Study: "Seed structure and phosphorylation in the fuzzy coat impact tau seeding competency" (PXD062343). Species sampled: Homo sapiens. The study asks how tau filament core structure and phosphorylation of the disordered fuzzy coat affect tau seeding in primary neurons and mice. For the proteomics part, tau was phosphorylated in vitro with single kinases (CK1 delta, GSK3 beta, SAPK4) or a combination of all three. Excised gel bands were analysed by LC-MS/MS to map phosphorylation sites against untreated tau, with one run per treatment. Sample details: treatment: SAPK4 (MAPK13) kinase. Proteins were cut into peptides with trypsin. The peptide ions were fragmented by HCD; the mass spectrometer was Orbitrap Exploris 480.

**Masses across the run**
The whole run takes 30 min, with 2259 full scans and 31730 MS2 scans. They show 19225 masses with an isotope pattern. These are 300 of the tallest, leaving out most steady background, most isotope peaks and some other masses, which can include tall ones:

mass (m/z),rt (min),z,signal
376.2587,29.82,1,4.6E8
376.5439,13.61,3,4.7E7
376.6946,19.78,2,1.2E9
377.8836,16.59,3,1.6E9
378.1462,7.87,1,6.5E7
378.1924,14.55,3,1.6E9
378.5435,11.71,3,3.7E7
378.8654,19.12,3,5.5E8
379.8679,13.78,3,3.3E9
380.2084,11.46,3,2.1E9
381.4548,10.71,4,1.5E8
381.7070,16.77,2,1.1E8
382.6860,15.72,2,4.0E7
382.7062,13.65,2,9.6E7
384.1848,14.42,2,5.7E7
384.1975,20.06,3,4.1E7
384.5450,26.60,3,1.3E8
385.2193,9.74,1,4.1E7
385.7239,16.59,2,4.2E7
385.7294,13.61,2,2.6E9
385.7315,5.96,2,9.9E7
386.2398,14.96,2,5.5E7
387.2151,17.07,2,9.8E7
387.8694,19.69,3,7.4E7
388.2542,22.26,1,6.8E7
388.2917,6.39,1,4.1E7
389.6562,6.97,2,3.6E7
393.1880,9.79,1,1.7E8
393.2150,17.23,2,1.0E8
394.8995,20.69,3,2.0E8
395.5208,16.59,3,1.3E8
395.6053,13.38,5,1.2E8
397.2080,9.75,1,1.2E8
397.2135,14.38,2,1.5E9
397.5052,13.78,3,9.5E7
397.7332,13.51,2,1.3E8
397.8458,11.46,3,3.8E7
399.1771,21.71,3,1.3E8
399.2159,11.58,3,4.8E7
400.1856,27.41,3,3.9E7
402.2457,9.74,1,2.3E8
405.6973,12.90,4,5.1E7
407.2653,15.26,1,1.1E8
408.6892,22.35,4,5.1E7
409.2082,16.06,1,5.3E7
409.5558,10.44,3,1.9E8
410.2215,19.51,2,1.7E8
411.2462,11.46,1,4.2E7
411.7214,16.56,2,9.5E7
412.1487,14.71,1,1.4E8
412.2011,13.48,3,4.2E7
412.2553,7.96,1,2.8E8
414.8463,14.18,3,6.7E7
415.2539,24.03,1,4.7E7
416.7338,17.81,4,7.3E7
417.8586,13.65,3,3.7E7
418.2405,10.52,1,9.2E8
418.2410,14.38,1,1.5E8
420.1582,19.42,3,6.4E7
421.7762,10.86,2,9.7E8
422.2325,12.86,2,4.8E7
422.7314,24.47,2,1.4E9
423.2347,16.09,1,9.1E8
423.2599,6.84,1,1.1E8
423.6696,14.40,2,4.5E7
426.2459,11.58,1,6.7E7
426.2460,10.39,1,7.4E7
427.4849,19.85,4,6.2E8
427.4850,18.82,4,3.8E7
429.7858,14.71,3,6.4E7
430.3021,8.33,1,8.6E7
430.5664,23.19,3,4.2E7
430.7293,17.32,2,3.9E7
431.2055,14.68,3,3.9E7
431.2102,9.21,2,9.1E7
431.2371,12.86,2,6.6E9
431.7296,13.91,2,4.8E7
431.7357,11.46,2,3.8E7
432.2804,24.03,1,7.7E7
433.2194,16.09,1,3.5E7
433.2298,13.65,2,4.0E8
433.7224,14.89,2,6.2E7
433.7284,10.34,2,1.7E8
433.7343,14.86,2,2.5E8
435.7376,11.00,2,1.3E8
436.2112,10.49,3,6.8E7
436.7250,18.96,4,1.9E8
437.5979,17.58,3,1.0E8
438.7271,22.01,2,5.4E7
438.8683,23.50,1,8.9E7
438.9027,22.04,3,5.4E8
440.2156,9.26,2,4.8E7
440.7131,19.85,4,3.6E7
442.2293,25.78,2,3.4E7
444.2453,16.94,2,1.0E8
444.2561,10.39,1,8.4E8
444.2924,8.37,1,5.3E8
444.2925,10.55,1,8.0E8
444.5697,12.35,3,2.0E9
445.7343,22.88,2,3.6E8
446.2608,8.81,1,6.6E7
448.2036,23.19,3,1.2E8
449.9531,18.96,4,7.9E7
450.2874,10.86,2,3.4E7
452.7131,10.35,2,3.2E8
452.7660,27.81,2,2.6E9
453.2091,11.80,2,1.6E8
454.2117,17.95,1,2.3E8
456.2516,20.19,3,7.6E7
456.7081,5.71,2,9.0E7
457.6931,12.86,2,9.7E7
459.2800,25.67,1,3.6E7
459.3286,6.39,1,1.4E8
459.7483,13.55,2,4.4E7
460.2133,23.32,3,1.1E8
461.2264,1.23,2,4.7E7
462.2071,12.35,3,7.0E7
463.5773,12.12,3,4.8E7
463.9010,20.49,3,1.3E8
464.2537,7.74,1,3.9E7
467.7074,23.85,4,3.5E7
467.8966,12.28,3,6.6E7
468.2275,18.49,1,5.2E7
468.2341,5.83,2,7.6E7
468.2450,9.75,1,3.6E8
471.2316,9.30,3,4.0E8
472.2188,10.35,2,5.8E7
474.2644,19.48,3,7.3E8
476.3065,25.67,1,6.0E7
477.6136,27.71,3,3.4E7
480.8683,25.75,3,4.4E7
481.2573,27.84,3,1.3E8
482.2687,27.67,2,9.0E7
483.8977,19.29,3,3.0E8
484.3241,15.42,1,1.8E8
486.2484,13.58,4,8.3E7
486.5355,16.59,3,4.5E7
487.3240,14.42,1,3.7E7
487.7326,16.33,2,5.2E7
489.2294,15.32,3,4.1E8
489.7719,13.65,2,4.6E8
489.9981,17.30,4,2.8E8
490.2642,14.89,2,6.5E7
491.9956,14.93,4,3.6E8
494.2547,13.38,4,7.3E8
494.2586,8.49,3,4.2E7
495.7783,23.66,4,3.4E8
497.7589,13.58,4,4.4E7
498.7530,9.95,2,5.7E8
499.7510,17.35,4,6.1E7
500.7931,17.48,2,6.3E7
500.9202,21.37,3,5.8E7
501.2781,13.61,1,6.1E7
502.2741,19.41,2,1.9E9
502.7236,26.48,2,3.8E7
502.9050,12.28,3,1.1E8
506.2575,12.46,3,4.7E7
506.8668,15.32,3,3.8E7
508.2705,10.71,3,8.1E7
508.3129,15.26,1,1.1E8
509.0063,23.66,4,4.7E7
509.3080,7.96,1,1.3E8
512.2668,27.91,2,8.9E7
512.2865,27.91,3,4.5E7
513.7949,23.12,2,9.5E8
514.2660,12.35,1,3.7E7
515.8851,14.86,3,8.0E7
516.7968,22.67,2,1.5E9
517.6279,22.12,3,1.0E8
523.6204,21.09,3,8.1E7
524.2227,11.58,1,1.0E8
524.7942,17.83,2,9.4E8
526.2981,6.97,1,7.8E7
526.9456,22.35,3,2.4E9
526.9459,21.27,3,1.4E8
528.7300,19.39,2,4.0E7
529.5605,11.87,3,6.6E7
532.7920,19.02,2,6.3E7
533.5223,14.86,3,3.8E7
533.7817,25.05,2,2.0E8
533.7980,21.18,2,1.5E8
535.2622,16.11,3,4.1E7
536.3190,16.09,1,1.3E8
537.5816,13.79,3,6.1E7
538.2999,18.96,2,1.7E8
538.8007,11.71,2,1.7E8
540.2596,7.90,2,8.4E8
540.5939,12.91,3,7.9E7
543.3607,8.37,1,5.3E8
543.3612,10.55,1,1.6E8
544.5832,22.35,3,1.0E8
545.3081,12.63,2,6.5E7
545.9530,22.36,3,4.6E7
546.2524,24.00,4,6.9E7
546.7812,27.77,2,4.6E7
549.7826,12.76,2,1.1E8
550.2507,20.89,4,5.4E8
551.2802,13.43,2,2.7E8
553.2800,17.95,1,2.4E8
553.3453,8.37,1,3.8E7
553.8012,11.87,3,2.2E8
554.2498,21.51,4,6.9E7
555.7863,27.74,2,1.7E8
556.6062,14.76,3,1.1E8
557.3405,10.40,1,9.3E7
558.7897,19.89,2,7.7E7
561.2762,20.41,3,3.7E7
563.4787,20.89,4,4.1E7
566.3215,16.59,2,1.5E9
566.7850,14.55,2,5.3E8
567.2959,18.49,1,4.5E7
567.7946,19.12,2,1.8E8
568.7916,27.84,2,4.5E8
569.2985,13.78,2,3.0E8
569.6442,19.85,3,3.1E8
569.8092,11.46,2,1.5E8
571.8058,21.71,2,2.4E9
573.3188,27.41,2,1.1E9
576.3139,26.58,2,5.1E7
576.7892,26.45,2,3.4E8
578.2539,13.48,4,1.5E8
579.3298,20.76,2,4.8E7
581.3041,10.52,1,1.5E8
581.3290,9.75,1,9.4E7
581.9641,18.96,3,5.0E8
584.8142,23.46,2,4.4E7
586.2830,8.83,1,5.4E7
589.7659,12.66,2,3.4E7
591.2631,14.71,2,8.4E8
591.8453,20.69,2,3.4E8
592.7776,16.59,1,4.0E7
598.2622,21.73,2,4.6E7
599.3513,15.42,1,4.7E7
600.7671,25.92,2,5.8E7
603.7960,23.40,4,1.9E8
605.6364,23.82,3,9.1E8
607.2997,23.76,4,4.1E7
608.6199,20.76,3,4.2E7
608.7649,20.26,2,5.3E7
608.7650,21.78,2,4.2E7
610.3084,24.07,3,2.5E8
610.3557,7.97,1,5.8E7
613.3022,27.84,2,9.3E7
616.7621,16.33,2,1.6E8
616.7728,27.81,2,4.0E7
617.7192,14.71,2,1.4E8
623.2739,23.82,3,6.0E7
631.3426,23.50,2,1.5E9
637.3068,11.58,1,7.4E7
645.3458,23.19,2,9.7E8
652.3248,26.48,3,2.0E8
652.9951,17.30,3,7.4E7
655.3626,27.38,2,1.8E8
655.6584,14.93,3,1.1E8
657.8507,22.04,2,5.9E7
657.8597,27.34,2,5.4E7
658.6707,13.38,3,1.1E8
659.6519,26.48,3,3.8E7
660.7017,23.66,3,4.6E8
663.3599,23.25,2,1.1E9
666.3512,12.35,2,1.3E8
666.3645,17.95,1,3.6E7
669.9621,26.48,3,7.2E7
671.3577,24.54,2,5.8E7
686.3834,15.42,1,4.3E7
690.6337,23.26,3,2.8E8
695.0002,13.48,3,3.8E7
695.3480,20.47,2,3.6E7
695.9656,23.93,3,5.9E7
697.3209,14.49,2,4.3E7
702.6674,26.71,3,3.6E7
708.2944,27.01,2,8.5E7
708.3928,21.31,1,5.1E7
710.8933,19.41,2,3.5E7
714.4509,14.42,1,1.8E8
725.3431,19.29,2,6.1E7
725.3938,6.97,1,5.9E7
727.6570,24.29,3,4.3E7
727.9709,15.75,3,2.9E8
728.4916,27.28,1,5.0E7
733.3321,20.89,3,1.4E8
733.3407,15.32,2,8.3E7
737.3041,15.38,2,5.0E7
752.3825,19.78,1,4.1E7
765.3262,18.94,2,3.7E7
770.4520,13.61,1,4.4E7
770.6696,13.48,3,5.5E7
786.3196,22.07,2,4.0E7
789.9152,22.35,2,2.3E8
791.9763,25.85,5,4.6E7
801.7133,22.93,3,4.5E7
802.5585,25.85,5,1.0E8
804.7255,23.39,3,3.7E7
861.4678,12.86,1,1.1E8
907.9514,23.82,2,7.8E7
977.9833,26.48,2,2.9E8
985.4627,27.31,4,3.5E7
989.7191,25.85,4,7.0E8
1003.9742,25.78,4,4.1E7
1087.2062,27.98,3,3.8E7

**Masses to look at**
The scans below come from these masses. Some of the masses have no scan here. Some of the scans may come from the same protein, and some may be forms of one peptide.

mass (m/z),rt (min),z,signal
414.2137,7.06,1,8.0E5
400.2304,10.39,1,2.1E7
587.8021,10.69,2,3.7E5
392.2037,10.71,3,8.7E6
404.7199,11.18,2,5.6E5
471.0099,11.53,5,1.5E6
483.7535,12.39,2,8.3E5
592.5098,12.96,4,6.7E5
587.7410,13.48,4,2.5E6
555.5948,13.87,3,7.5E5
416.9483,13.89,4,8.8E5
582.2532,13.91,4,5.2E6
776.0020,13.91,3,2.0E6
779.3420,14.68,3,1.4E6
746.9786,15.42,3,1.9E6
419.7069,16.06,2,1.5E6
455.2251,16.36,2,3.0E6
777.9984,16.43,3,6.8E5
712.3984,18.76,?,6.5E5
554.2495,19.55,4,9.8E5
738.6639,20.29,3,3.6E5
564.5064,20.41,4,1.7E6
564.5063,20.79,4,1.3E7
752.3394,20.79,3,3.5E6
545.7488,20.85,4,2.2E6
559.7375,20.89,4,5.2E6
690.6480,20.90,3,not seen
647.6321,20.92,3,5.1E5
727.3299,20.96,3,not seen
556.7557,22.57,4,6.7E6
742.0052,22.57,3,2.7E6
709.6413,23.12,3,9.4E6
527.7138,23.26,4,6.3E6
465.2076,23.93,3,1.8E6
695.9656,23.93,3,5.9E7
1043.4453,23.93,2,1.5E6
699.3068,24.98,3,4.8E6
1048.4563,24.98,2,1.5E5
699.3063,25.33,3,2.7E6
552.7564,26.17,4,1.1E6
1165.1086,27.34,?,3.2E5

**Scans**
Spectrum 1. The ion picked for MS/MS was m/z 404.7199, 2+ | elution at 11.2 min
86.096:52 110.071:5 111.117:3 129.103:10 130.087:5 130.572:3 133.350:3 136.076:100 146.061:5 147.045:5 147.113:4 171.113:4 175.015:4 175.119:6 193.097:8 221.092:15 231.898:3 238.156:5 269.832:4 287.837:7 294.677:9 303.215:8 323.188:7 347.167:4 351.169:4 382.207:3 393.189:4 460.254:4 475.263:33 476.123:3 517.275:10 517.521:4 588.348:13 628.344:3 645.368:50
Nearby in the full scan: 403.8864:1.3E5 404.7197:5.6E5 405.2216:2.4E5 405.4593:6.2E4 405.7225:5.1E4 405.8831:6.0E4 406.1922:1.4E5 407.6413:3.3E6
Fragment annotation:
147.113 y1 +K
303.215 y2 +R
475.263 y4 +GD
588.348 y5 +L
294.677 y5++
645.368 y6 +G
323.188 y6++
221.092 b2 +YG
129.103 y1-H2O
130.087 y1-NH3
628.344 y6-NH3
193.097 a2
171.113 int. GL
86.096 immonium L/I
136.076 immonium Y
Candidates: {"YGLGDRK": "high, 99%"}

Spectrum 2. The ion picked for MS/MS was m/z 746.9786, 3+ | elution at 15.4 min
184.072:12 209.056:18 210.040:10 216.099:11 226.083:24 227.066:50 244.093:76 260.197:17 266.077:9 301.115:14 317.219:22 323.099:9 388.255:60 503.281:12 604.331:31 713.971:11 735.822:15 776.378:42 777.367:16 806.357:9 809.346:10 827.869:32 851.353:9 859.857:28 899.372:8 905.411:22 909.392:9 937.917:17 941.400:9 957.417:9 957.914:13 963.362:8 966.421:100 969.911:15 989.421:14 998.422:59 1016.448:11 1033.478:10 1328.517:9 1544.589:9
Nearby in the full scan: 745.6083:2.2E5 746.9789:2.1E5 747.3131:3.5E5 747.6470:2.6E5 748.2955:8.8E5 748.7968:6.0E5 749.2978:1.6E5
Fragment annotation:
260.197 y2 +LK
317.219 y3 +G
388.255 y4 +A
503.281 y5 +D
604.331 y6 +T
776.378 y8 +GD
1033.478 y10 +QE
735.822 y13++ +H[+57.0215]QD
809.346 y14++ +M[+15.9949]
941.400 y16++ +YT
969.911 y17++ +G
998.422 y18++ +G
244.093 b2 +DQ
301.115 b3 +G
963.362 b8
1016.448 y10-NH3
851.353 y15-NH3++
966.421 y18-CH4SO++
989.421 y18-H2O++
226.083 b2-H2O
227.066 b2-NH3
216.099 a2
Candidates: {"DQGGYTM[+15.9949]H[+57.0215]QDQEGDTDAGLK": "low, 60%", "DQGGYTM[+15.9949]HQD[+57.0215]QEGDTDAGLK": "very low, 15%", "none of these": "very low, 25%"}
The peaks do not settle the modification site.

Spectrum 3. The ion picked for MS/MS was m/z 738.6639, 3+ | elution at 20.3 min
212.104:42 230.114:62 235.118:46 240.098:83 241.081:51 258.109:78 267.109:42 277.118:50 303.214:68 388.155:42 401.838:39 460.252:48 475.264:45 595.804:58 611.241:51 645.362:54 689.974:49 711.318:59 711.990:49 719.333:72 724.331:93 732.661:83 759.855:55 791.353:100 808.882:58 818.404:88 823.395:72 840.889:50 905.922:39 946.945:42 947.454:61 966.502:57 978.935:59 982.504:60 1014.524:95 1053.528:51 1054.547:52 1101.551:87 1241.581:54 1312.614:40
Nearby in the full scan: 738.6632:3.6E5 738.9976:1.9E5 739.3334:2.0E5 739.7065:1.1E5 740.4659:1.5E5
Fragment annotation: none
Candidates: no confident match

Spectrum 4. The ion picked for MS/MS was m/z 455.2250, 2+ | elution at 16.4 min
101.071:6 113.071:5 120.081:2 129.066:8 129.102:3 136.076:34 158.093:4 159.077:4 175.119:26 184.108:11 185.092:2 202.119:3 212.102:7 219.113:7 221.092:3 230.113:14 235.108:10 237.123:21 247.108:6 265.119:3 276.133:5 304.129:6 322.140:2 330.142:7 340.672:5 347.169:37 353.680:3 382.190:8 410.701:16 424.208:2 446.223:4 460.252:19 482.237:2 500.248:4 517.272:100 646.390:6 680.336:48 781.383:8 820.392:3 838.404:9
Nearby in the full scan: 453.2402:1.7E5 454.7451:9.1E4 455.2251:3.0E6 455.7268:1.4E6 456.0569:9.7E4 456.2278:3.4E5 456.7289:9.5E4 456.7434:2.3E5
Fragment annotation:
175.119 y1 +R
347.169 y3 +GD
460.252 y4 +L
517.272 y5 +G
680.336 y6 +Y
340.672 y6++
781.383 y7 +T
838.404 y8 +G
129.066 b2 +AG
230.113 b3 +T
158.093 y1-NH3
330.142 y3-NH3
500.248 y5-NH3
382.190 y7-H2O++
820.392 y8-H2O
410.701 y8-H2O++
212.102 b3-H2O
101.071 a2
202.119 a3
446.223 parent-H2O++
159.077 int. GT
221.092 int. YG
237.123 int. TY-CO
247.108 int. TY-H2O
265.119 int. TY
304.129 int. GTY-H2O
322.140 int. GTY
136.076 immonium Y
Candidates: {"AGTYGLGDR": "high, 99%"}

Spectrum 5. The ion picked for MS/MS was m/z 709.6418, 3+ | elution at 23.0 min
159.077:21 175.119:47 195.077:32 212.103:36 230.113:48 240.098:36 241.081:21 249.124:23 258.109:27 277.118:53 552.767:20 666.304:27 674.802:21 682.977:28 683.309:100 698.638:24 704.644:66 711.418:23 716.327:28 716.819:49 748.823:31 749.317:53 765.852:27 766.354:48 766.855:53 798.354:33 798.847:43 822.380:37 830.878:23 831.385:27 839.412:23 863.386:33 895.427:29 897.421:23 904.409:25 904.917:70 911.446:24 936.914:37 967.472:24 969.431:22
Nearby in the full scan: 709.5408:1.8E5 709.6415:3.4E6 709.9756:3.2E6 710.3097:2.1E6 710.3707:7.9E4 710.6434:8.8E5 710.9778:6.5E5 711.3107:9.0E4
Fragment annotation:
175.119 y1 +R
895.427 y8
258.109 b2 +QE
240.098 b2-H2O
241.081 b2-NH3
716.327 b6-CH4SO
230.113 a2
Candidates: {"QEFEVM[+15.9949]EDHAGTYGLGD[+57.0215]R": "very low, 30%", "none of these": "medium, 70%"}

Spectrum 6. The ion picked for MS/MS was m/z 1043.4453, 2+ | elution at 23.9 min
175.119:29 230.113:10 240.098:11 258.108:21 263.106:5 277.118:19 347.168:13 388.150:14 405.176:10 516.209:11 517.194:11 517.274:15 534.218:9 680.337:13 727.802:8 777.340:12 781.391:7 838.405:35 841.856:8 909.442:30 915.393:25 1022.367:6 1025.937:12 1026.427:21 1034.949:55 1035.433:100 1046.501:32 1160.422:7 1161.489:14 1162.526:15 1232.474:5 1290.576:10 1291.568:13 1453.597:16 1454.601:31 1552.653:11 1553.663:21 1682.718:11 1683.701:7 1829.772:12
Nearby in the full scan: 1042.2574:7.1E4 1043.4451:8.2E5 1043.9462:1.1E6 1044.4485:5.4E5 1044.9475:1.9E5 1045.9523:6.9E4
Relative to scan 4, the neutral mass is about 1176.44 Da heavier. Shared peaks include scan 4's y1, y3, y5, y6, y7 and y8.
Fragment annotation:
175.119 y1 +R
347.168 y3 +GD
517.274 y5 +GL
680.337 y6 +Y
781.391 y7 +T
838.405 y8 +G
909.442 y9 +A
1046.501 y10 +H
1290.576 y12 +ED
1453.597 y13 +M[+31.9898]
1552.653 y14 +V
258.108 b2 +QE
405.176 b3 +F
534.218 b4 +E
240.098 b2-H2O
388.150 b3-NH3
516.209 b4-H2O
517.194 b4-NH3
1022.367 b8-H2O
1160.422 b9-NH3
230.113 a2
263.106 int. VM[+31.9898]
277.118 int. EF
1291.568 y12 M+1
Candidates: {"QEFEVM[+31.9898]EDHAGTYGLGDR": "fairly high, 90%"}

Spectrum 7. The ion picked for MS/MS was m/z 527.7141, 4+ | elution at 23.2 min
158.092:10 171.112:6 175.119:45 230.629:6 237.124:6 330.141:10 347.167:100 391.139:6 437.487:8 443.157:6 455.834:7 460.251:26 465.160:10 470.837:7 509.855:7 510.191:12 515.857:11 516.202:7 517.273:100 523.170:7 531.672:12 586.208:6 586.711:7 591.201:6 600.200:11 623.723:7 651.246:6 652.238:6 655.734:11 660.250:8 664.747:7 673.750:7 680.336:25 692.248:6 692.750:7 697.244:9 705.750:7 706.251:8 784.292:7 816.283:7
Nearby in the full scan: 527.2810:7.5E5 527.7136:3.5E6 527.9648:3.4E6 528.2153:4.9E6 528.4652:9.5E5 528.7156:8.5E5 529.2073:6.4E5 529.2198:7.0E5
Fragment annotation:
175.119 y1 +R
347.167 y3 +GD
460.251 y4 +L
230.629 y4++
517.273 y5 +G
680.336 y6 +Y
600.200 b9++
158.092 y1-NH3
330.141 y3-NH3
591.201 b9-H2O++
705.750 b12-H2O++
816.283 b14-NH3++
171.112 int. GL
706.251 b12-H2O++ M+1
Candidates: {"QEFEVM[+15.9949]EDHAGTYGLGDR plus a calcium ion in place of two protons (+37.947 Da), site not determined": "low, 40%", "none of these": "low, 60%"}

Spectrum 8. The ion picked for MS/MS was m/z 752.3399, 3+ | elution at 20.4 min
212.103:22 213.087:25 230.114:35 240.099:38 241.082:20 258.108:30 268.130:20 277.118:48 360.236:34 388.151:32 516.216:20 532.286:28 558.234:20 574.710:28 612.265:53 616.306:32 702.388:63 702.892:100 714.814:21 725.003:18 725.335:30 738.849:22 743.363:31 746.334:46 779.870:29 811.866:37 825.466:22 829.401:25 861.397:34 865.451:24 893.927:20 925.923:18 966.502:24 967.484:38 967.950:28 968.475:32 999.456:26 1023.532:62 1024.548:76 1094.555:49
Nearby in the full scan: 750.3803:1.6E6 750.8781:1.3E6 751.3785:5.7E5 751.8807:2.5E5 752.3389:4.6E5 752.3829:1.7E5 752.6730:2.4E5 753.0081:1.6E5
Fragment annotation:
360.236 y2 +RK[+57.0215]
532.286 y4 +GD
702.388 y6 +GL
865.451 y7 +Y
966.502 y8 +T
1023.532 y9 +G
1094.555 y10 +A
616.306 y11++ +H
811.866 y14++ +M[+15.9949]ED
861.397 y15++ +V
925.923 y16++ +E
999.456 y17++ +F
258.108 b2 +QE
779.870 y14-CH4SO++
829.401 y15-CH4SO++
893.927 y16-CH4SO++
240.099 b2-H2O
241.082 b2-NH3
388.151 b3-NH3
516.216 b4-H2O
230.114 a2
746.334 parent-H2O+++
277.118 int. EF
Candidates: {"QEFEVM[+15.9949]EDHAGTYGLGDRK[+57.0215]": "very low, 35%", "QEFEVM[+15.9949]EDHAGTYGLGD[+57.0215]RK": "very low, 30%", "none of these": "very low, 35%"}
The peaks do not settle the modification site.

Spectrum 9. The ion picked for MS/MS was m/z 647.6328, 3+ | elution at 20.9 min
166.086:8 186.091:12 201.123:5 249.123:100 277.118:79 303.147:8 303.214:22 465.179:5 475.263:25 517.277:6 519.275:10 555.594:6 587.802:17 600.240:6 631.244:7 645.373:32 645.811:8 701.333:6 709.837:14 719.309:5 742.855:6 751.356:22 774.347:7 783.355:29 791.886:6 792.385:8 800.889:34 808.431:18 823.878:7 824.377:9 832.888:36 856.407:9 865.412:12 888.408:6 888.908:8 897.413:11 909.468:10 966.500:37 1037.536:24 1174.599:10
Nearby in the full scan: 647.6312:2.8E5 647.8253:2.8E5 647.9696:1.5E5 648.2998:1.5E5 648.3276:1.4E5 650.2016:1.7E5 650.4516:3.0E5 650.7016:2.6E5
Compared with scan 1, this peptide measures about 1132.45 Da heavier. The peaks in common include that scan's y2, y4 and y6.
Fragment annotation:
303.214 y2 +RK
475.263 y4 +GD
645.373 y6 +GL
808.431 y7 +Y
966.500 y9 +GT
1037.536 y10 +A
519.275 y10++
1174.599 y11 +H
587.802 y11++
709.837 y13++ +ED
783.355 y14++ +M[+15.9949]
832.888 y15++ +V
555.594 y15+++
897.413 y16++ +E
277.118 b2 +FE
751.356 y14-CH4SO++
774.347 y14-H2O++
800.889 y15-CH4SO++
823.878 y15-H2O++
824.377 y15-NH3++
865.412 y16-CH4SO++
888.408 y16-H2O++
249.123 a2
888.908 y16-H2O++ M+1
Candidates: {"FEVM[+15.9949]EDHAGTYGLGDRK": "high, 99%"}

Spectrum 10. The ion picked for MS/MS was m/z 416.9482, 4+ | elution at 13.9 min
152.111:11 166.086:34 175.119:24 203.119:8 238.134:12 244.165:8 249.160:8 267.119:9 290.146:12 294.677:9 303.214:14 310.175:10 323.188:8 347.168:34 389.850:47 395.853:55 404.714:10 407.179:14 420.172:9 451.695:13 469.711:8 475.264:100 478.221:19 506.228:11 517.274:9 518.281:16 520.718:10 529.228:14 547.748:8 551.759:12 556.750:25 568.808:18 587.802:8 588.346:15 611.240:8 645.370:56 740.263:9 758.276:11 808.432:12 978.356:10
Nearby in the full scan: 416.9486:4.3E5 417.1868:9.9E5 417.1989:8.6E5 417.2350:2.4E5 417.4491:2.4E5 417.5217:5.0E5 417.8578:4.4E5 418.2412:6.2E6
Relative to scan 9, this peptide measures about 276.11 Da lighter. Recurring here: that scan's y2, y4, y6, y7 and y11++.
Fragment annotation:
303.214 y2 +RK
152.111 y2++
475.264 y4 +GD
238.134 y4++
588.346 y5 +L
294.677 y5++
645.370 y6 +G
323.188 y6++
808.432 y7 +Y
587.802 y11++
420.172 b8-H2O++
Candidates: {"VM[+15.9949]EDHAGTYGLGDRK": "fairly high, 90%"}

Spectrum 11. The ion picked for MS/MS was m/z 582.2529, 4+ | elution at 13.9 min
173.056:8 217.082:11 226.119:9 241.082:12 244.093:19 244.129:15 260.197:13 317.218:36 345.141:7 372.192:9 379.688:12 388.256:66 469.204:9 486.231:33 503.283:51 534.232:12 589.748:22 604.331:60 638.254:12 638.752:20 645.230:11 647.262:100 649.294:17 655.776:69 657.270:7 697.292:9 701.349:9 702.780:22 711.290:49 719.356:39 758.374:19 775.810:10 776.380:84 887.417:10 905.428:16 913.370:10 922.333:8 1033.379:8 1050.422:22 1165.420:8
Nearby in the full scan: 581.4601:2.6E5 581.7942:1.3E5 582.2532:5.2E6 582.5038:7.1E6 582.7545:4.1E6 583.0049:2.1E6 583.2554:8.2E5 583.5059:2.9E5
Fragment annotation:
260.197 y2 +LK
317.218 y3 +G
388.256 y4 +A
503.283 y5 +D
604.331 y6 +T
719.356 y7 +D
776.380 y8 +G
905.428 y9 +E
244.129 b2 +KD
372.192 b3 +Q
486.231 b5 +GG
649.294 b6 +Y
913.370 b8 +TM[+31.9898]
1050.422 b9 +H
589.748 b10++ +Q
647.262 b11++ +D
711.290 b12++ +Q
775.810 b13++ +E
701.349 y7-H2O
758.374 y8-H2O
379.688 y8-H2O++
887.417 y9-H2O
226.119 b2-H2O
469.204 b5-NH3
638.254 b11-H2O++
638.752 b11-NH3++
702.780 b12-NH3++
173.056 int. GD
217.082 int. DT
244.093 int. DQ
345.141 int. TDAG
Candidates: {"KDQGGYTM[+31.9898]HQDQEGDTDAGLK": "fairly high, 85%", "none of these": "very low, 15%"}

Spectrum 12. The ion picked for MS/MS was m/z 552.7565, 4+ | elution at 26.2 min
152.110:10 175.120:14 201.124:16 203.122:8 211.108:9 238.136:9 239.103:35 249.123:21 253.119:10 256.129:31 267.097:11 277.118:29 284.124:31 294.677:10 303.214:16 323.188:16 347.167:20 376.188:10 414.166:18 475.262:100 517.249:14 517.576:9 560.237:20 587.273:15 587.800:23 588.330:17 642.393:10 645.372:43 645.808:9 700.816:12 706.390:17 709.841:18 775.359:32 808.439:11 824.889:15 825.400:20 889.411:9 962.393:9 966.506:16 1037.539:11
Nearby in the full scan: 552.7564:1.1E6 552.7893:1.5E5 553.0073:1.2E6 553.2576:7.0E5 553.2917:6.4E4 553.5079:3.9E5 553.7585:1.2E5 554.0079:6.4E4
Compared with scan 1, this peptide measures about 1399.57 Da heavier. Recurring here: scan 1's y2, y4, y5++, y6 and y6++.
Fragment annotation:
303.214 y2 +RK
152.110 y2++
475.262 y4 +GD
238.136 y4++
294.677 y5++ +L
645.372 y6 +G
323.188 y6++
808.439 y7 +Y
966.506 y9 +GT
1037.539 y10 +A
587.800 y11++ +H
709.841 y13++ +ED
775.359 y14++ +M
517.249 y14+++
824.889 y15++ +V
889.411 y16++ +E
284.124 b2 +[+26.0157]-QE
560.237 b4 +FE
267.097 b2-NH3
414.166 b3-NH3
256.129 a2
249.123 int. EF-CO
277.118 int. EF
376.188 int. FEV
Candidates: {"[+26.0157]-QEFEVMEDHAGTYGLGDRK": "medium, 80%", "none of these": "very low, 20%"}

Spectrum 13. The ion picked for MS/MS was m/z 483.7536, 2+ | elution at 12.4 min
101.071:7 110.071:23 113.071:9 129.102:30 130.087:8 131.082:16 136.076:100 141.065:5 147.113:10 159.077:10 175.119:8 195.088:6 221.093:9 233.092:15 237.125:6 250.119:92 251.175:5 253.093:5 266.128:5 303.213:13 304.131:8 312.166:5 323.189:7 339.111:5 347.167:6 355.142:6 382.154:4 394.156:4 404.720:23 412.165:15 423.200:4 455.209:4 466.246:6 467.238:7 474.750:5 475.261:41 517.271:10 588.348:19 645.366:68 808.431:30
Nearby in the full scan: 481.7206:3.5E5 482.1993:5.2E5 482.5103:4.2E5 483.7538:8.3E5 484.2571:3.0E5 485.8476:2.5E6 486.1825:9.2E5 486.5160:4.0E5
Relative to scan 1, this peptide measures about 158.07 Da heavier. Recurring here: that scan's y1, y2, y4, y5, y6 and y6++.
Fragment annotation:
147.113 y1 +K
303.213 y2 +R
475.261 y4 +GD
588.348 y5 +L
645.366 y6 +G
323.189 y6++
808.431 y7 +Y
404.720 y7++
159.077 b2 +GT
129.102 y1-H2O
130.087 y1-NH3
141.065 b2-H2O
304.131 b3-H2O
131.082 a2
474.750 parent-H2O++
221.093 int. YG
136.076 immonium Y
Candidates: {"GTYGLGDRK": "high, 99%"}

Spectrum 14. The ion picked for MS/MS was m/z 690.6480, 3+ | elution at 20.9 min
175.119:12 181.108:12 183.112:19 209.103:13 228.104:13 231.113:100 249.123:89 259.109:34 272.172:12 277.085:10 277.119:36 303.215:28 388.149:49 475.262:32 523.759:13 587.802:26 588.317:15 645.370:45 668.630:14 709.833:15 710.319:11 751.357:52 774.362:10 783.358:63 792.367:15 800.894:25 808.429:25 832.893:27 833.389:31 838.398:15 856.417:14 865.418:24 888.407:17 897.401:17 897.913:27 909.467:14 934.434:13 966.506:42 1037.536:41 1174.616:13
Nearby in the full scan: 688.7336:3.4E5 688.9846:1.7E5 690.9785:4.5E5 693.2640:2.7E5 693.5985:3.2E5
Against scan 9, the neutral mass is about 129.05 Da heavier. Recurring here: that scan's y9, y10, y11, y11++, y13++, y14++, y15++ and y16++.
Fragment annotation:
303.215 y2 +RK
475.262 y4 +GD
645.370 y6 +GL
808.429 y7 +Y
909.467 y8 +T
966.506 y9 +G
1037.536 y10 +A
1174.616 y11 +H
587.802 y11++
709.833 y13++ +ED
783.358 y14++ +M[+15.9949]
832.893 y15++ +V
897.401 y16++ +E
277.119 b2 +EF
751.357 y14-CH4SO++
774.362 y14-H2O++
800.894 y15-CH4SO++
888.407 y16-H2O++
259.109 b2-H2O
388.149 b3-H2O
249.123 a2
181.108 int. HA-CO
209.103 int. HA
277.085 int. M[+15.9949]E
833.389 y15++ M+1
Candidates: {"EFEVM[+15.9949]EDHAGTYGLGDRK": "high, 99%"}

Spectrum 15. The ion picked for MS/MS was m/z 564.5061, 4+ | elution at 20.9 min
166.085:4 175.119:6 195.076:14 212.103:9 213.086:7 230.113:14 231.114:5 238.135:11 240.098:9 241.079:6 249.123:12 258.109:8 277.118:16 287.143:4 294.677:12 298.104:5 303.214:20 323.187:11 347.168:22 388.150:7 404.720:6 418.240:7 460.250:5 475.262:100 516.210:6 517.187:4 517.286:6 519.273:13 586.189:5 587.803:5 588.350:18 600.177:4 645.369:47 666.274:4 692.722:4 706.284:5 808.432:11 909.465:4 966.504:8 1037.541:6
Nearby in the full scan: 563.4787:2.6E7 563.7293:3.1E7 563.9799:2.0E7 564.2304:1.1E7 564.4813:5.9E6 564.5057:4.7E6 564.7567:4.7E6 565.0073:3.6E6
Fragment annotation:
303.214 y2 +RK
418.240 y3 +D
475.262 y4 +G
238.135 y4++
588.350 y5 +L
294.677 y5++
645.369 y6 +G
323.187 y6++
808.432 y7 +Y
404.720 y7++
966.504 y9 +GT
1037.541 y10 +A
519.273 y10++
587.803 y11++ +H
258.109 b2 +QE
240.098 b2-H2O
241.079 b2-NH3
388.150 b3-NH3
516.210 b4-H2O
230.113 a2
249.123 int. EF-CO
277.118 int. EF
586.189 int. M[+15.9949]ED[+57.0215]H
Candidates: {"QEFEVM[+15.9949]ED[+57.0215]HAGTYGLGDRK": "low, 40%", "QEFEVM[+15.9949]E[+57.0215]DHAGTYGLGDRK": "very low, 25%", "none of these": "very low, 35%"}
The peaks do not settle the modification site.

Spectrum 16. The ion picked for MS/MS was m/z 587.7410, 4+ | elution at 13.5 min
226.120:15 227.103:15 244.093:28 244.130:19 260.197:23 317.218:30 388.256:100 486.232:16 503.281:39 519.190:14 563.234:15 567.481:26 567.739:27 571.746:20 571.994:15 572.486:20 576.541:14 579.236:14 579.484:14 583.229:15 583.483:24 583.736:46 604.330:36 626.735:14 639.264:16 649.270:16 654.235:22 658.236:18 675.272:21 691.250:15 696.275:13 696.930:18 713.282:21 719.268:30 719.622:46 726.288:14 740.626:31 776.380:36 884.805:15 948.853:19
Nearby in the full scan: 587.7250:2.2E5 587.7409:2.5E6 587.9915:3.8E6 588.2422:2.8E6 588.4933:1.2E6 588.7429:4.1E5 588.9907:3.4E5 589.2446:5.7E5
Against scan 11, the neutral mass is about 21.95 Da heavier. The peaks in common include scan 11's b2, b5, y2, y3, y4, y5 and y6.
Fragment annotation:
260.197 y2 +LK
317.218 y3 +G
388.256 y4 +A
503.281 y5 +D
604.330 y6 +T
726.288 y13++
740.626 y20+++
244.130 b2 +KD
486.232 b5 +QGG
639.264 b11++
654.235 b17+++
696.930 b19+++ +AG
226.120 b2-H2O
227.103 b2-NH3
583.483 parent-NH3++++
244.093 int. DQ
583.736 parent-NH3++++ M+1
Candidates: {"KDQGGYTM[+15.9949]HQDQEGDTDAGLK and a calcium ion in place of two protons (+37.947 Da), position not fixed by the fragments": "fairly high, 90%"}

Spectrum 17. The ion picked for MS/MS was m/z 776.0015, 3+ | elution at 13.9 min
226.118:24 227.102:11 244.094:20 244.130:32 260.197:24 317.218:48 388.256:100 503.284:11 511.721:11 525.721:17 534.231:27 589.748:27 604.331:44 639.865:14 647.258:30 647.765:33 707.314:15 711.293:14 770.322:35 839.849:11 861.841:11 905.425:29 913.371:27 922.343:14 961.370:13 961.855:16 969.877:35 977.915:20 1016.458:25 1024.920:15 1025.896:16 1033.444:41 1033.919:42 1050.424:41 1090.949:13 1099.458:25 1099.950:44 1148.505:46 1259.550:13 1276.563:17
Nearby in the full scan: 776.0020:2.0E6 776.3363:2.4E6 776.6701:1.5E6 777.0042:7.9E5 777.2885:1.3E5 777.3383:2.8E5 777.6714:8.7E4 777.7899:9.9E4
Same neutral mass as scan 11, at another charge and at about the same time. Recurring here: that scan's b11++, b12++, y2, y3, y4, y5, y6 and y9.
Fragment annotation:
260.197 y2 +LK
317.218 y3 +G
388.256 y4 +A
503.284 y5 +D
604.331 y6 +T
905.425 y9 +EGD
1148.505 y11 +DQ
1276.563 y12 +Q
707.314 y13++ +H
977.915 y18++
1099.458 y20++ +DQ
244.130 b2 +KD
913.371 b8
1050.424 b9 +H
525.721 b9++
589.748 b10++ +Q
647.258 b11++ +D
711.293 b12++ +Q
861.841 b15++ +EGD
969.877 b17++ +TD
1033.919 b19++ +AG
1016.458 y10-NH3
1259.550 y12-NH3
1033.444 y19-NH3++
1090.949 y20-NH3++
226.118 b2-H2O
227.102 b2-NH3
961.370 b17-NH3++
770.322 parent-NH3+++
244.094 int. DQ
647.765 b11++ M+1
Candidates: {"KDQGGYTM[+31.9898]HQDQEGDTDAGLK": "medium, 70%", "none of these": "very low, 30%"}

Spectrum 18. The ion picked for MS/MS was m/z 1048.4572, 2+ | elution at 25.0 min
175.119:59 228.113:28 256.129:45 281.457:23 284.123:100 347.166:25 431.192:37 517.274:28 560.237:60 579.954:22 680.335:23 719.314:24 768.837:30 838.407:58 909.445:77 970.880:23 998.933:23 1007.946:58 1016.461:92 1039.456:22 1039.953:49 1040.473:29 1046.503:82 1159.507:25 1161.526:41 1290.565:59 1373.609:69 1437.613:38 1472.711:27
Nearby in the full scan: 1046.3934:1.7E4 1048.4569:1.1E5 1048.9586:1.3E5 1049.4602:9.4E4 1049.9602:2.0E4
Against scan 6, the neutral mass is about 10.02 Da heavier. The peaks in common include scan 6's y1, y3, y5, y6, y8, y9, y10 and y12.
Fragment annotation:
175.119 y1 +R
347.166 y3 +GD
517.274 y5 +GL
680.335 y6 +Y
838.407 y8 +GT
909.445 y9 +A
1046.503 y10 +H
1161.526 y11 +D
1290.565 y12 +E
1437.613 y13 +M[+15.9949]
719.314 y13++
768.837 y14++ +V
284.123 b2 +[+26.0157]-QE
431.192 b3 +F
560.237 b4 +E
1373.609 y13-CH4SO
256.129 a2
1016.461 parent-CH4SO++
1039.456 parent-H2O++
1039.953 parent-NH3++
Candidates: {"[+26.0157]-QEFEVM[+15.9949]EDHAGTYGLGDR": "fairly high, 90%"}

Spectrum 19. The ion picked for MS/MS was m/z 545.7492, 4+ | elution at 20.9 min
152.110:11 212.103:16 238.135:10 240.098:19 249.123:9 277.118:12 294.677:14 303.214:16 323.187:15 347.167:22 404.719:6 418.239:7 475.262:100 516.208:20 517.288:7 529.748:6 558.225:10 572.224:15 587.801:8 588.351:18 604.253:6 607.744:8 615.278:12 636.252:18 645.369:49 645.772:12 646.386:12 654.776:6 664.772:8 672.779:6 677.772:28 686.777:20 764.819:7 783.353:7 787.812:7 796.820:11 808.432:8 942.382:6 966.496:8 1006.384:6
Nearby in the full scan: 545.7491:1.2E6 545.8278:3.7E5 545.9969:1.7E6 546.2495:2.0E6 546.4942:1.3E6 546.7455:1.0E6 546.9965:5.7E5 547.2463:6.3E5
Fragment annotation:
303.214 y2 +RK
152.110 y2++
418.239 y3 +D
475.262 y4 +G
238.135 y4++
588.351 y5 +L
294.677 y5++
645.369 y6 +G
323.187 y6++
808.432 y7 +Y
404.719 y7++
966.496 y9 +GT
587.801 y11++ +HA
783.353 y14++ +M[+15.9949]ED
240.098 b2 +QE[-18.0106]
516.208 b4 +FE
615.278 b5 +V
1006.384 b8 +M[+15.9949]ED
572.224 b9++ +H
607.744 b10++ +A
636.252 b11++ +G
686.777 b12++ +T
796.820 b14++ +YG
942.382 b8-CH4SO
677.772 b12-H2O++
787.812 b14-H2O++
212.103 a2
529.748 parent-CH4SO++++
249.123 int. FE-CO
277.118 int. FE
Candidates: {"QE[-18.0106]FEVM[+15.9949]EDHAGTYGLGDRK": "low, 40%", "QEFE[-18.0106]VM[+15.9949]EDHAGTYGLGDRK": "low, 40%", "none of these": "very low, 20%"}
The peaks do not settle the modification site.

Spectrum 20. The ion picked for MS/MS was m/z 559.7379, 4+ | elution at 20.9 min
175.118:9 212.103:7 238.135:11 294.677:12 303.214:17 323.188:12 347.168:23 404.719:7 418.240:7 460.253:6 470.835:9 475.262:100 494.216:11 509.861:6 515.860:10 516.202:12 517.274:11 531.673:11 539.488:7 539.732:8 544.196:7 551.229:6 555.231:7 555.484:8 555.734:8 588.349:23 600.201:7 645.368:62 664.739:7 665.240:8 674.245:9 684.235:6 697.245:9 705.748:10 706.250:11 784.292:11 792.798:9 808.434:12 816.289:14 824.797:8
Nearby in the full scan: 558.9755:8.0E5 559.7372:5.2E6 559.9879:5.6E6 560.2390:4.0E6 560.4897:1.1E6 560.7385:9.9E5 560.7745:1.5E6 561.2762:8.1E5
Fragment annotation:
303.214 y2 +RK
418.240 y3 +D
475.262 y4 +G
238.135 y4++
588.349 y5 +L
294.677 y5++
645.368 y6 +G
323.188 y6++
808.434 y7 +Y
404.719 y7++
600.201 b9++
824.797 b14++
705.748 b12-H2O++
706.250 b12-NH3++
816.289 b14-NH3++
555.231 parent-H2O++++
555.484 parent-NH3++++
555.734 parent-NH3++++ M+1
Candidates: {"QEFEVM[+15.9949]EDHAGTYGLGDRK, carrying a calcium ion in place of two protons (+37.947 Da) at an undetermined site": "low, 40%", "none of these": "low, 60%"}

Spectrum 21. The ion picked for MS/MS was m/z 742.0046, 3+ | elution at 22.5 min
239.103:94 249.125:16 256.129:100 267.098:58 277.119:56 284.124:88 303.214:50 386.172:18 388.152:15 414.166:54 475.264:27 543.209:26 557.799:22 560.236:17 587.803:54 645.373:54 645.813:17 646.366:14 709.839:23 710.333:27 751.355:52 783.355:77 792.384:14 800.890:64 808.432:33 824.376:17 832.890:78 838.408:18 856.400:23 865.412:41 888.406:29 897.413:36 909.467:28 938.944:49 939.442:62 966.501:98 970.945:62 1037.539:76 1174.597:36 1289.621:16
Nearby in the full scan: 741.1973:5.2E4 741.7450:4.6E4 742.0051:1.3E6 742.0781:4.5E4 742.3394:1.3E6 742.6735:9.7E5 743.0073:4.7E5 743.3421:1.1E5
Fragment annotation:
303.214 y2 +RK
475.264 y4 +GD
645.373 y6 +GL
808.432 y7 +Y
966.501 y9 +GT
1037.539 y10 +A
1174.597 y11 +H
587.803 y11++
1289.621 y12 +D
709.839 y13++ +E
783.355 y14++ +M[+15.9949]
832.890 y15++ +V
897.413 y16++ +E
970.945 y17++ +F
284.124 b2 +[+26.0157]-QE
560.236 b4 +FE
751.355 y14-CH4SO++
800.890 y15-CH4SO++
824.376 y15-NH3++
865.412 y16-CH4SO++
888.406 y16-H2O++
938.944 y17-CH4SO++
267.098 b2-NH3
414.166 b3-NH3
543.209 b4-NH3
256.129 a2
249.125 int. EF-CO
277.119 int. EF
939.442 y17-CH4SO++ M+1
Candidates: {"[+26.0157]-QEFEVM[+15.9949]EDHAGTYGLGDRK": "low, 50%", "none of these": "low, 50%"}

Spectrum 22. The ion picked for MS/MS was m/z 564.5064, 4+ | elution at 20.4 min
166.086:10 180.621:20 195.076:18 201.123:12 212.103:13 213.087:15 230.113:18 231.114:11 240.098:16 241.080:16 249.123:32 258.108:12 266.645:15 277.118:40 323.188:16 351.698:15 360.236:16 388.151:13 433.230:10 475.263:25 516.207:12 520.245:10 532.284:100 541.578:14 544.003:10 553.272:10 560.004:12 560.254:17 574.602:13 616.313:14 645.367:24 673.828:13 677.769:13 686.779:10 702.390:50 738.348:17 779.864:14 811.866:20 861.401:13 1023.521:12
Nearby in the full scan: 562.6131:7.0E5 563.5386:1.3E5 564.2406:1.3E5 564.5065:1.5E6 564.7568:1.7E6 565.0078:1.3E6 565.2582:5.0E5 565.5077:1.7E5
Fragment annotation: none
Candidates: none found

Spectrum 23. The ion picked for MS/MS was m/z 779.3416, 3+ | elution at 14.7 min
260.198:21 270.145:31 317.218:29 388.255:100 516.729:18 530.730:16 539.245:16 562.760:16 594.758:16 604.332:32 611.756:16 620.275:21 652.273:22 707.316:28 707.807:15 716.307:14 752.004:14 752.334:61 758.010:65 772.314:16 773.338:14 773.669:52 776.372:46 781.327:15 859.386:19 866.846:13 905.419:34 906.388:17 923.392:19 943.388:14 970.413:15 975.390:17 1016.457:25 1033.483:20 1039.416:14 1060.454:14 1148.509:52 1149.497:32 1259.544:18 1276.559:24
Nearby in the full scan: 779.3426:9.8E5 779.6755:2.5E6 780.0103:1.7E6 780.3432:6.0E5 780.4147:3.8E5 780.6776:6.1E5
Compared with scan 16, this peptide measures about 11.93 Da lighter. The peaks in common include that scan's y2, y3, y4 and y6.
Fragment annotation:
260.198 y2 +LK
317.218 y3 +G
388.255 y4 +A
604.332 y6 +TD
905.419 y9 +EGD
1033.483 y10 +Q
1148.509 y11 +D
1276.559 y12 +Q
707.316 y13++ +H
270.145 b2 +[+26.0157]-KD
923.392 b8
1060.454 b9 +H
530.730 b9++
594.758 b10++ +Q
652.273 b11++ +D
716.307 b12++ +Q
866.846 b15++ +EGD
1016.457 y10-NH3
1259.544 y12-NH3
772.314 b13-NH3++
758.010 parent-CH4SO+++
773.338 parent-H2O+++
773.669 parent-NH3+++
Candidates: {"[+26.0157]-KDQGGYTM[+15.9949]HQDQEGDTDAGLK": "fairly high, 85%", "none of these": "very low, 15%"}

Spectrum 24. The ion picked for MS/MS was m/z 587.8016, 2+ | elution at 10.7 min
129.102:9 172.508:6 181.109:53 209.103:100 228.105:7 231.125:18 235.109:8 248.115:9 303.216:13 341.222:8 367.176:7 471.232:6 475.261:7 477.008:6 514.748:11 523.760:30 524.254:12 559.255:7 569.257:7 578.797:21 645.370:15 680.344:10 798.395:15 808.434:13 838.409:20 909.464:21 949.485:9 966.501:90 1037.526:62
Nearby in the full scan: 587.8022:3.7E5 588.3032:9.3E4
Against scan 13, this peptide measures about 208.10 Da heavier. Shared peaks include that scan's y2, y4, y6 and y7. Shifted by that mass: that scan's b2 to 367.176 (b4 here).
Fragment annotation:
303.216 y2 +RK
475.261 y4 +GD
645.370 y6 +GL
808.434 y7 +Y
909.464 y8 +T
966.501 y9 +G
1037.526 y10 +A
209.103 b2 +HA
367.176 b4 +GT
514.748 b10++
129.102 y1-H2O
949.485 y9-NH3
248.115 b3-H2O
569.257 b6-H2O
181.109 a2
578.797 parent-H2O++
Candidates: {"HAGTYGLGDRK": "high, 99%"}

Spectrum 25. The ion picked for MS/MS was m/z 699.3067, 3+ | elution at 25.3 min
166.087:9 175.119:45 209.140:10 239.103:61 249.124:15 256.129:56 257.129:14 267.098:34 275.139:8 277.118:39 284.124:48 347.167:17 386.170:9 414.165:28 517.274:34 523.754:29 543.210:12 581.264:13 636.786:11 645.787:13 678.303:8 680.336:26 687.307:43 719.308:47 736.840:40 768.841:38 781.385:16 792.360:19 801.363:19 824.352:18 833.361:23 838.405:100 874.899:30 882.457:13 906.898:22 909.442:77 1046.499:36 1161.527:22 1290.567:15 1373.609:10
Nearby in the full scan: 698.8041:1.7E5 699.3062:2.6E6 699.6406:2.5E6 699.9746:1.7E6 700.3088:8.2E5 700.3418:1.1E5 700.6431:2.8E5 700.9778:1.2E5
Fragment annotation:
175.119 y1 +R
347.167 y3 +GD
517.274 y5 +GL
680.336 y6 +Y
781.385 y7 +T
838.405 y8 +G
909.442 y9 +A
1046.499 y10 +H
523.754 y10++
1161.527 y11 +D
581.264 y11++
1290.567 y12 +E
645.787 y12++
719.308 y13++ +M[+15.9949]
768.841 y14++ +V
833.361 y15++ +E
906.898 y16++ +F
284.124 b2 +[+26.0157]-QE
636.786 y12-H2O++
1373.609 y13-CH4SO
687.307 y13-CH4SO++
736.840 y14-CH4SO++
801.363 y15-CH4SO++
824.352 y15-H2O++
874.899 y16-CH4SO++
267.098 b2-NH3
414.165 b3-NH3
543.210 b4-NH3
256.129 a2
249.124 int. EF-CO
277.118 int. EF
Candidates: {"[+26.0157]-QEFEVM[+15.9949]EDHAGTYGLGDR": "low, 50%", "none of these": "low, 50%"}

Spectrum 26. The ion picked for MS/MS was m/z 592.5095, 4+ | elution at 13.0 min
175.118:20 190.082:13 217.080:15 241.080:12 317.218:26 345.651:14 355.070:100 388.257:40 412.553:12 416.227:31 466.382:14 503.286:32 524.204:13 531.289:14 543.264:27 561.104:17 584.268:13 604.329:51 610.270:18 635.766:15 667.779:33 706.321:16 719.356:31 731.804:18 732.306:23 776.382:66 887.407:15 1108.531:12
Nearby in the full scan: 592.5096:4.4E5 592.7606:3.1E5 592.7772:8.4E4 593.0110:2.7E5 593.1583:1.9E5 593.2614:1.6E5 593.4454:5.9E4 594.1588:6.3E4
Fragment annotation:
317.218 y3 +GLK
388.257 y4 +A
503.286 y5 +D
604.329 y6 +T
719.356 y7 +D
776.382 y8 +G
706.321 b6
610.270 b10++
667.779 b11++ +D
731.804 b12++ +Q
887.407 y9-H2O
732.306 b12++ M+1
Candidates: {"[+57.0215]-KDQGGYTM[+15.9949]HQDQEGDTDAGLK": "very low, 30%", "KD[+57.0215]QGGYTM[+15.9949]HQDQEGDTDAGLK": "very low, 20%", "K[+57.0215]DQGGYTM[+15.9949]HQDQEGDTDAGLK": "very low, 15%", "none of these": "very low, 35%"}
The peaks do not settle the modification site.

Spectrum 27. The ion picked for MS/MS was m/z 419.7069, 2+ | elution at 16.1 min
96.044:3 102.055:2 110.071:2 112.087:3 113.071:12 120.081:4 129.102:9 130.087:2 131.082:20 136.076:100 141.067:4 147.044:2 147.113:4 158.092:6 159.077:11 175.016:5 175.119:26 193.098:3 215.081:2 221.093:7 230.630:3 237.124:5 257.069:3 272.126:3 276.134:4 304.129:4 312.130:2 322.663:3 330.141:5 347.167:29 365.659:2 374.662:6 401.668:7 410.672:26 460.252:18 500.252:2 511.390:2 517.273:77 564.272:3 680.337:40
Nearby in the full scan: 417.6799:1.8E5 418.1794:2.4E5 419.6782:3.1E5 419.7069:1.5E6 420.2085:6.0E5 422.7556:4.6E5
Relative to scan 4, the neutral mass is about 71.04 Da lighter. The peaks in common include scan 4's y1, y3, y4, y5 and y6. Moved by the same mass: scan 4's b3 to 159.077 (b2 here).
Fragment annotation:
175.119 y1 +R
347.167 y3 +GD
460.252 y4 +L
230.630 y4++
517.273 y5 +G
680.337 y6 +Y
159.077 b2 +GT
158.092 y1-NH3
330.141 y3-NH3
500.252 y5-NH3
141.067 b2-H2O
304.129 b3-H2O
131.082 a2
193.098 int. YG-CO
221.093 int. YG
112.087 immonium R-NH3
136.076 immonium Y
Candidates: {"GTYGLGDR": "high, 99%"}

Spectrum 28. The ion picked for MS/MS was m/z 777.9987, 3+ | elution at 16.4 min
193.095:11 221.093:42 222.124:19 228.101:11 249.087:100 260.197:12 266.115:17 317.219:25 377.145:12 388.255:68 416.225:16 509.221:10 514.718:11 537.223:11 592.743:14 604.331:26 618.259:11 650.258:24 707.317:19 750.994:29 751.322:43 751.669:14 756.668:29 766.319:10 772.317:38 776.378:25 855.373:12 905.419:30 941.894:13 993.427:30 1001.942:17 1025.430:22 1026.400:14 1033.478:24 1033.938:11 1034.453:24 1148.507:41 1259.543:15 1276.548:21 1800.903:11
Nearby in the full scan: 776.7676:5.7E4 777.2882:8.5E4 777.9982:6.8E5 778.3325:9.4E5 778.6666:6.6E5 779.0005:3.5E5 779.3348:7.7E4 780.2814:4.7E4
Relative to scan 23, the neutral mass is about 4.03 Da lighter. Recurring here: that scan's y2, y3, y4, y6, y9, y10, y11 and y13++. Moved by the same mass, divided by the ion's charge: that scan's b2 to 266.115, b10++ to 592.743, b11++ to 650.258.
Fragment annotation:
260.197 y2 +LK
317.219 y3 +G
388.255 y4 +A
604.331 y6 +TD
776.378 y8 +GD
905.419 y9 +E
1033.478 y10 +Q
1148.507 y11 +D
707.317 y13++ +HQ
1033.938 y19++
266.115 b2 +KD[+21.9819]
772.317 b7
592.743 b10++ +M[+15.9949]HQ
650.258 b11++ +D
1259.543 y12-NH3
1001.942 y19-CH4SO++
1025.430 y19-NH3++
249.087 b2-NH3
377.145 b3-NH3
756.668 parent-CH4SO+++
193.095 int. GY-CO
221.093 int. GY
Candidates: {"KDQGGYTM[+15.9949]HQDQEGDTDAGLK and a sodium ion in place of a proton (+21.982 Da), position not fixed by the fragments": "fairly high, 90%"}

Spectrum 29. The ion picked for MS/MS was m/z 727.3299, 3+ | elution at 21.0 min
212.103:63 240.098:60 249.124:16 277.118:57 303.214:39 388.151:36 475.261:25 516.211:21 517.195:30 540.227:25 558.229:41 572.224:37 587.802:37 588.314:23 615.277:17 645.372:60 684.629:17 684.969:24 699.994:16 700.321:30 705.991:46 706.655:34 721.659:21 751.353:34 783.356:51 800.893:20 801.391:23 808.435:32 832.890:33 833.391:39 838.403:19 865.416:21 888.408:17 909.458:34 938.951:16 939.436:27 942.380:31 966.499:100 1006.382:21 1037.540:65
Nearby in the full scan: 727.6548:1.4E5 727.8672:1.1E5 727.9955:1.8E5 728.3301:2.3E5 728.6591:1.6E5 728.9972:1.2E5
Against scan 14, the neutral mass is about 110.05 Da heavier. Recurring here: that scan's y4, y6, y7, y9, y10, y11++, y14++ and y15++.
Fragment annotation:
303.214 y2 +RK
475.261 y4 +GD
645.372 y6 +GL
808.435 y7 +Y
966.499 y9 +GT
1037.540 y10 +A
587.802 y11++ +H
783.356 y14++ +M[+15.9949]ED
832.890 y15++ +V
888.408 y16++ +E[-18.0106]
516.211 b4
615.277 b5 +V
1006.382 b8 +M[+15.9949]ED
572.224 b9++ +H
751.353 y14-CH4SO++
800.893 y15-CH4SO++
240.098 b2-H2O
388.151 b3-NH3
942.380 b8-CH4SO
721.659 parent-NH3+++
249.124 int. EF-CO
277.118 int. EF
801.391 y15-CH4SO++ M+1
833.391 y15++ M+1
Candidates: {"QEFE[-18.0106]VM[+15.9949]EDHAGTYGLGDRK": "fairly high, 85%", "none of these": "very low, 15%"}

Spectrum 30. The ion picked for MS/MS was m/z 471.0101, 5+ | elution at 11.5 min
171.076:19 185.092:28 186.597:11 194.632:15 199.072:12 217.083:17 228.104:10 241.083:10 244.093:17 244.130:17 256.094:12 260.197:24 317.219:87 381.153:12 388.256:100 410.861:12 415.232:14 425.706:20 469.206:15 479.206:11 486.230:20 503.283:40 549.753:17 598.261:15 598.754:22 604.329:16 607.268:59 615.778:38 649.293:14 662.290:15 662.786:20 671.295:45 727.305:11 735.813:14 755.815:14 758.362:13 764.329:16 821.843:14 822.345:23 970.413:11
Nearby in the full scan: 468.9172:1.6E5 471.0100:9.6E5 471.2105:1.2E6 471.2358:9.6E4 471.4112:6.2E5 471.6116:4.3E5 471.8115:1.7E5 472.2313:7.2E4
Fragment annotation: none
Candidates: unknown

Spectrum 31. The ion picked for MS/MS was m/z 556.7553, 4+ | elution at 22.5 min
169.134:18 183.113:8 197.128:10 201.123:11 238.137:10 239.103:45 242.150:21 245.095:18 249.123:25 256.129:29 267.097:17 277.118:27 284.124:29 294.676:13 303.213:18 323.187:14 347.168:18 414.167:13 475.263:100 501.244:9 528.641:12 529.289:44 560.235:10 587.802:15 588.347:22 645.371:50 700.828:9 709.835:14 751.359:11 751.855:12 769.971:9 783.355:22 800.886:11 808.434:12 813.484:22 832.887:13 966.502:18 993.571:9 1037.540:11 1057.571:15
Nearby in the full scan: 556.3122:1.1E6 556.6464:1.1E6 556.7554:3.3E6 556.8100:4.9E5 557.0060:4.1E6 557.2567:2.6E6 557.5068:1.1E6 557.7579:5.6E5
Compared with scan 18, the neutral mass is about 128.09 Da heavier. Recurring here: scan 18's b2 and b4. Shifted by that mass: scan 18's y1 to 303.213 (y2 here), y3 to 475.263 (y4 here), y5 to 645.371 (y6 here), y6 to 808.434 (y7 here), y8 to 966.502 (y9 here).
Fragment annotation:
303.213 y2 +RK
475.263 y4 +GD
238.137 y4++
588.347 y5 +L
294.676 y5++
645.371 y6 +G
323.187 y6++
808.434 y7 +Y
966.502 y9 +GT
1037.540 y10 +A
587.802 y11++ +H
709.835 y13++ +ED
783.355 y14++ +M[+15.9949]
832.887 y15++ +V
284.124 b2 +[+26.0157]-QE
560.235 b4 +FE
700.828 y13-H2O++
751.359 y14-CH4SO++
800.886 y15-CH4SO++
267.097 b2-NH3
414.167 b3-NH3
256.129 a2
249.123 int. EF-CO
277.118 int. EF
751.855 y14-CH4SO++ M+1
Candidates: {"[+26.0157]-QEFEVM[+15.9949]EDHAGTYGLGDRK": "medium, 80%", "none of these": "very low, 20%"}

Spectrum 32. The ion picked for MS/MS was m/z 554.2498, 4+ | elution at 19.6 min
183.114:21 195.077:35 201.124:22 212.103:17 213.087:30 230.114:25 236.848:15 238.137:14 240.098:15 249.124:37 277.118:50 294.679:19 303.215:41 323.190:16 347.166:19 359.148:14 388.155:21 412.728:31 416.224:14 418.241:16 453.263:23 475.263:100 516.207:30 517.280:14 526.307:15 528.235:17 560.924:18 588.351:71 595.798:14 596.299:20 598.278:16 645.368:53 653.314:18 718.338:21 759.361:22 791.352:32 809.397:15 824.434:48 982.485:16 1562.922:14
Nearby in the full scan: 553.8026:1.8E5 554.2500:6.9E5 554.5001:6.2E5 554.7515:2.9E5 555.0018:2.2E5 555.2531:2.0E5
Fragment annotation: none
Candidates: no reliable match

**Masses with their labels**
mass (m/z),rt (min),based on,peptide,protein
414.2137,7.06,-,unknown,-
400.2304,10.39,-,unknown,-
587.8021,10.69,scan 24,HAGTYGLGDRK,MAPT
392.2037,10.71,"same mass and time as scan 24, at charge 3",HAGTYGLGDRK,MAPT
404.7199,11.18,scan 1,YGLGDRK,MAPT
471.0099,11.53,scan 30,unknown,-
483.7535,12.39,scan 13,GTYGLGDRK,MAPT
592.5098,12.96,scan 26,[+57.0215]-KDQGGYTM[+15.9949]HQDQEGDTDAGLK (only a guess),"MAPT, if the peptide is right"
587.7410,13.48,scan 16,"KDQGGYTM[+15.9949]HQDQEGDTDAGLK and a calcium ion in place of two protons (+37.947 Da), position not fixed by the fragments",MAPT
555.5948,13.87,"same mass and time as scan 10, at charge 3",VM[+15.9949]EDHAGTYGLGDRK,MAPT
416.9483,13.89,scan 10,VM[+15.9949]EDHAGTYGLGDRK,MAPT
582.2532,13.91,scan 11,KDQGGYTM[+31.9898]HQDQEGDTDAGLK,MAPT
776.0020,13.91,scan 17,KDQGGYTM[+31.9898]HQDQEGDTDAGLK (uncertain),"MAPT, if the peptide is right"
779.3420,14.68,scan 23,[+26.0157]-KDQGGYTM[+15.9949]HQDQEGDTDAGLK,MAPT
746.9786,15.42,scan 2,DQGGYTM[+15.9949]H[+57.0215]QDQEGDTDAGLK (uncertain),"MAPT, if the peptide is right"
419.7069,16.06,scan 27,GTYGLGDR,MAPT
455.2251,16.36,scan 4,AGTYGLGDR,MAPT
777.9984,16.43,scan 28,KDQGGYTM[+15.9949]HQDQEGDTDAGLK with a sodium ion in place of a proton (+21.982 Da); the site is not settled,MAPT
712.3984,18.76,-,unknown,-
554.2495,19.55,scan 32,unknown,-
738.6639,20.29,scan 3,unknown,-
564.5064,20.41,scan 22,unknown,-
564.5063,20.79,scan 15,QEFEVM[+15.9949]ED[+57.0215]HAGTYGLGDRK (only a guess),"MAPT, if the peptide is right"
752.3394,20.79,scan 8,QEFEVM[+15.9949]EDHAGTYGLGDRK[+57.0215] (only a guess),"MAPT, if the peptide is right"
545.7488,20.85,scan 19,QE[-18.0106]FEVM[+15.9949]EDHAGTYGLGDRK (only a guess),"MAPT, if the peptide is right"
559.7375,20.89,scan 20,"QEFEVM[+15.9949]EDHAGTYGLGDRK plus a calcium ion in place of two protons (+37.947 Da), site not determined (only a guess)","MAPT, if the peptide is right"
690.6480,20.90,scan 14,EFEVM[+15.9949]EDHAGTYGLGDRK,MAPT
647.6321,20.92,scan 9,FEVM[+15.9949]EDHAGTYGLGDRK,MAPT
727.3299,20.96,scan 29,QEFE[-18.0106]VM[+15.9949]EDHAGTYGLGDRK,MAPT
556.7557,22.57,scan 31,[+26.0157]-QEFEVM[+15.9949]EDHAGTYGLGDRK (uncertain),"MAPT, if the peptide is right"
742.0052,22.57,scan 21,[+26.0157]-QEFEVM[+15.9949]EDHAGTYGLGDRK (only a guess),"MAPT, if the peptide is right"
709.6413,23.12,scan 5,QEFEVM[+15.9949]EDHAGTYGLGD[+57.0215]R (only a guess),"MAPT, if the peptide is right"
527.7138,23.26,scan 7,QEFEVM[+15.9949]EDHAGTYGLGDR with a calcium ion in place of two protons (+37.947 Da); the site is not settled (only a guess),"MAPT, if the peptide is right"
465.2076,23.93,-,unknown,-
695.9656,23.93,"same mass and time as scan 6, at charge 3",QEFEVM[+31.9898]EDHAGTYGLGDR,MAPT
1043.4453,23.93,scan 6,QEFEVM[+31.9898]EDHAGTYGLGDR,MAPT
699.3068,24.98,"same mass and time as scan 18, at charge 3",[+26.0157]-QEFEVM[+15.9949]EDHAGTYGLGDR,MAPT
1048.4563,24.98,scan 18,[+26.0157]-QEFEVM[+15.9949]EDHAGTYGLGDR,MAPT
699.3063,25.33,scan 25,[+26.0157]-QEFEVM[+15.9949]EDHAGTYGLGDR (only a guess),"MAPT, if the peptide is right"
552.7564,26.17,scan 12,[+26.0157]-QEFEVMEDHAGTYGLGDRK (uncertain),"MAPT, if the peptide is right"
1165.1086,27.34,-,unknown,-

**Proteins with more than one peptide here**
- Scans 1, 4, 6, 9, 10, 11, 13, 14, 16, 18, 23, 24, 27, 28 and 29: 11 peptides of Microtubule-associated protein tau (MAPT, P10636). These scans cover residues 6-44 of its 758 residues. Scans 2, 5, 7, 8, 12, 15, 17, 19, 20, 21, 25, 26 and 31 may belong here too.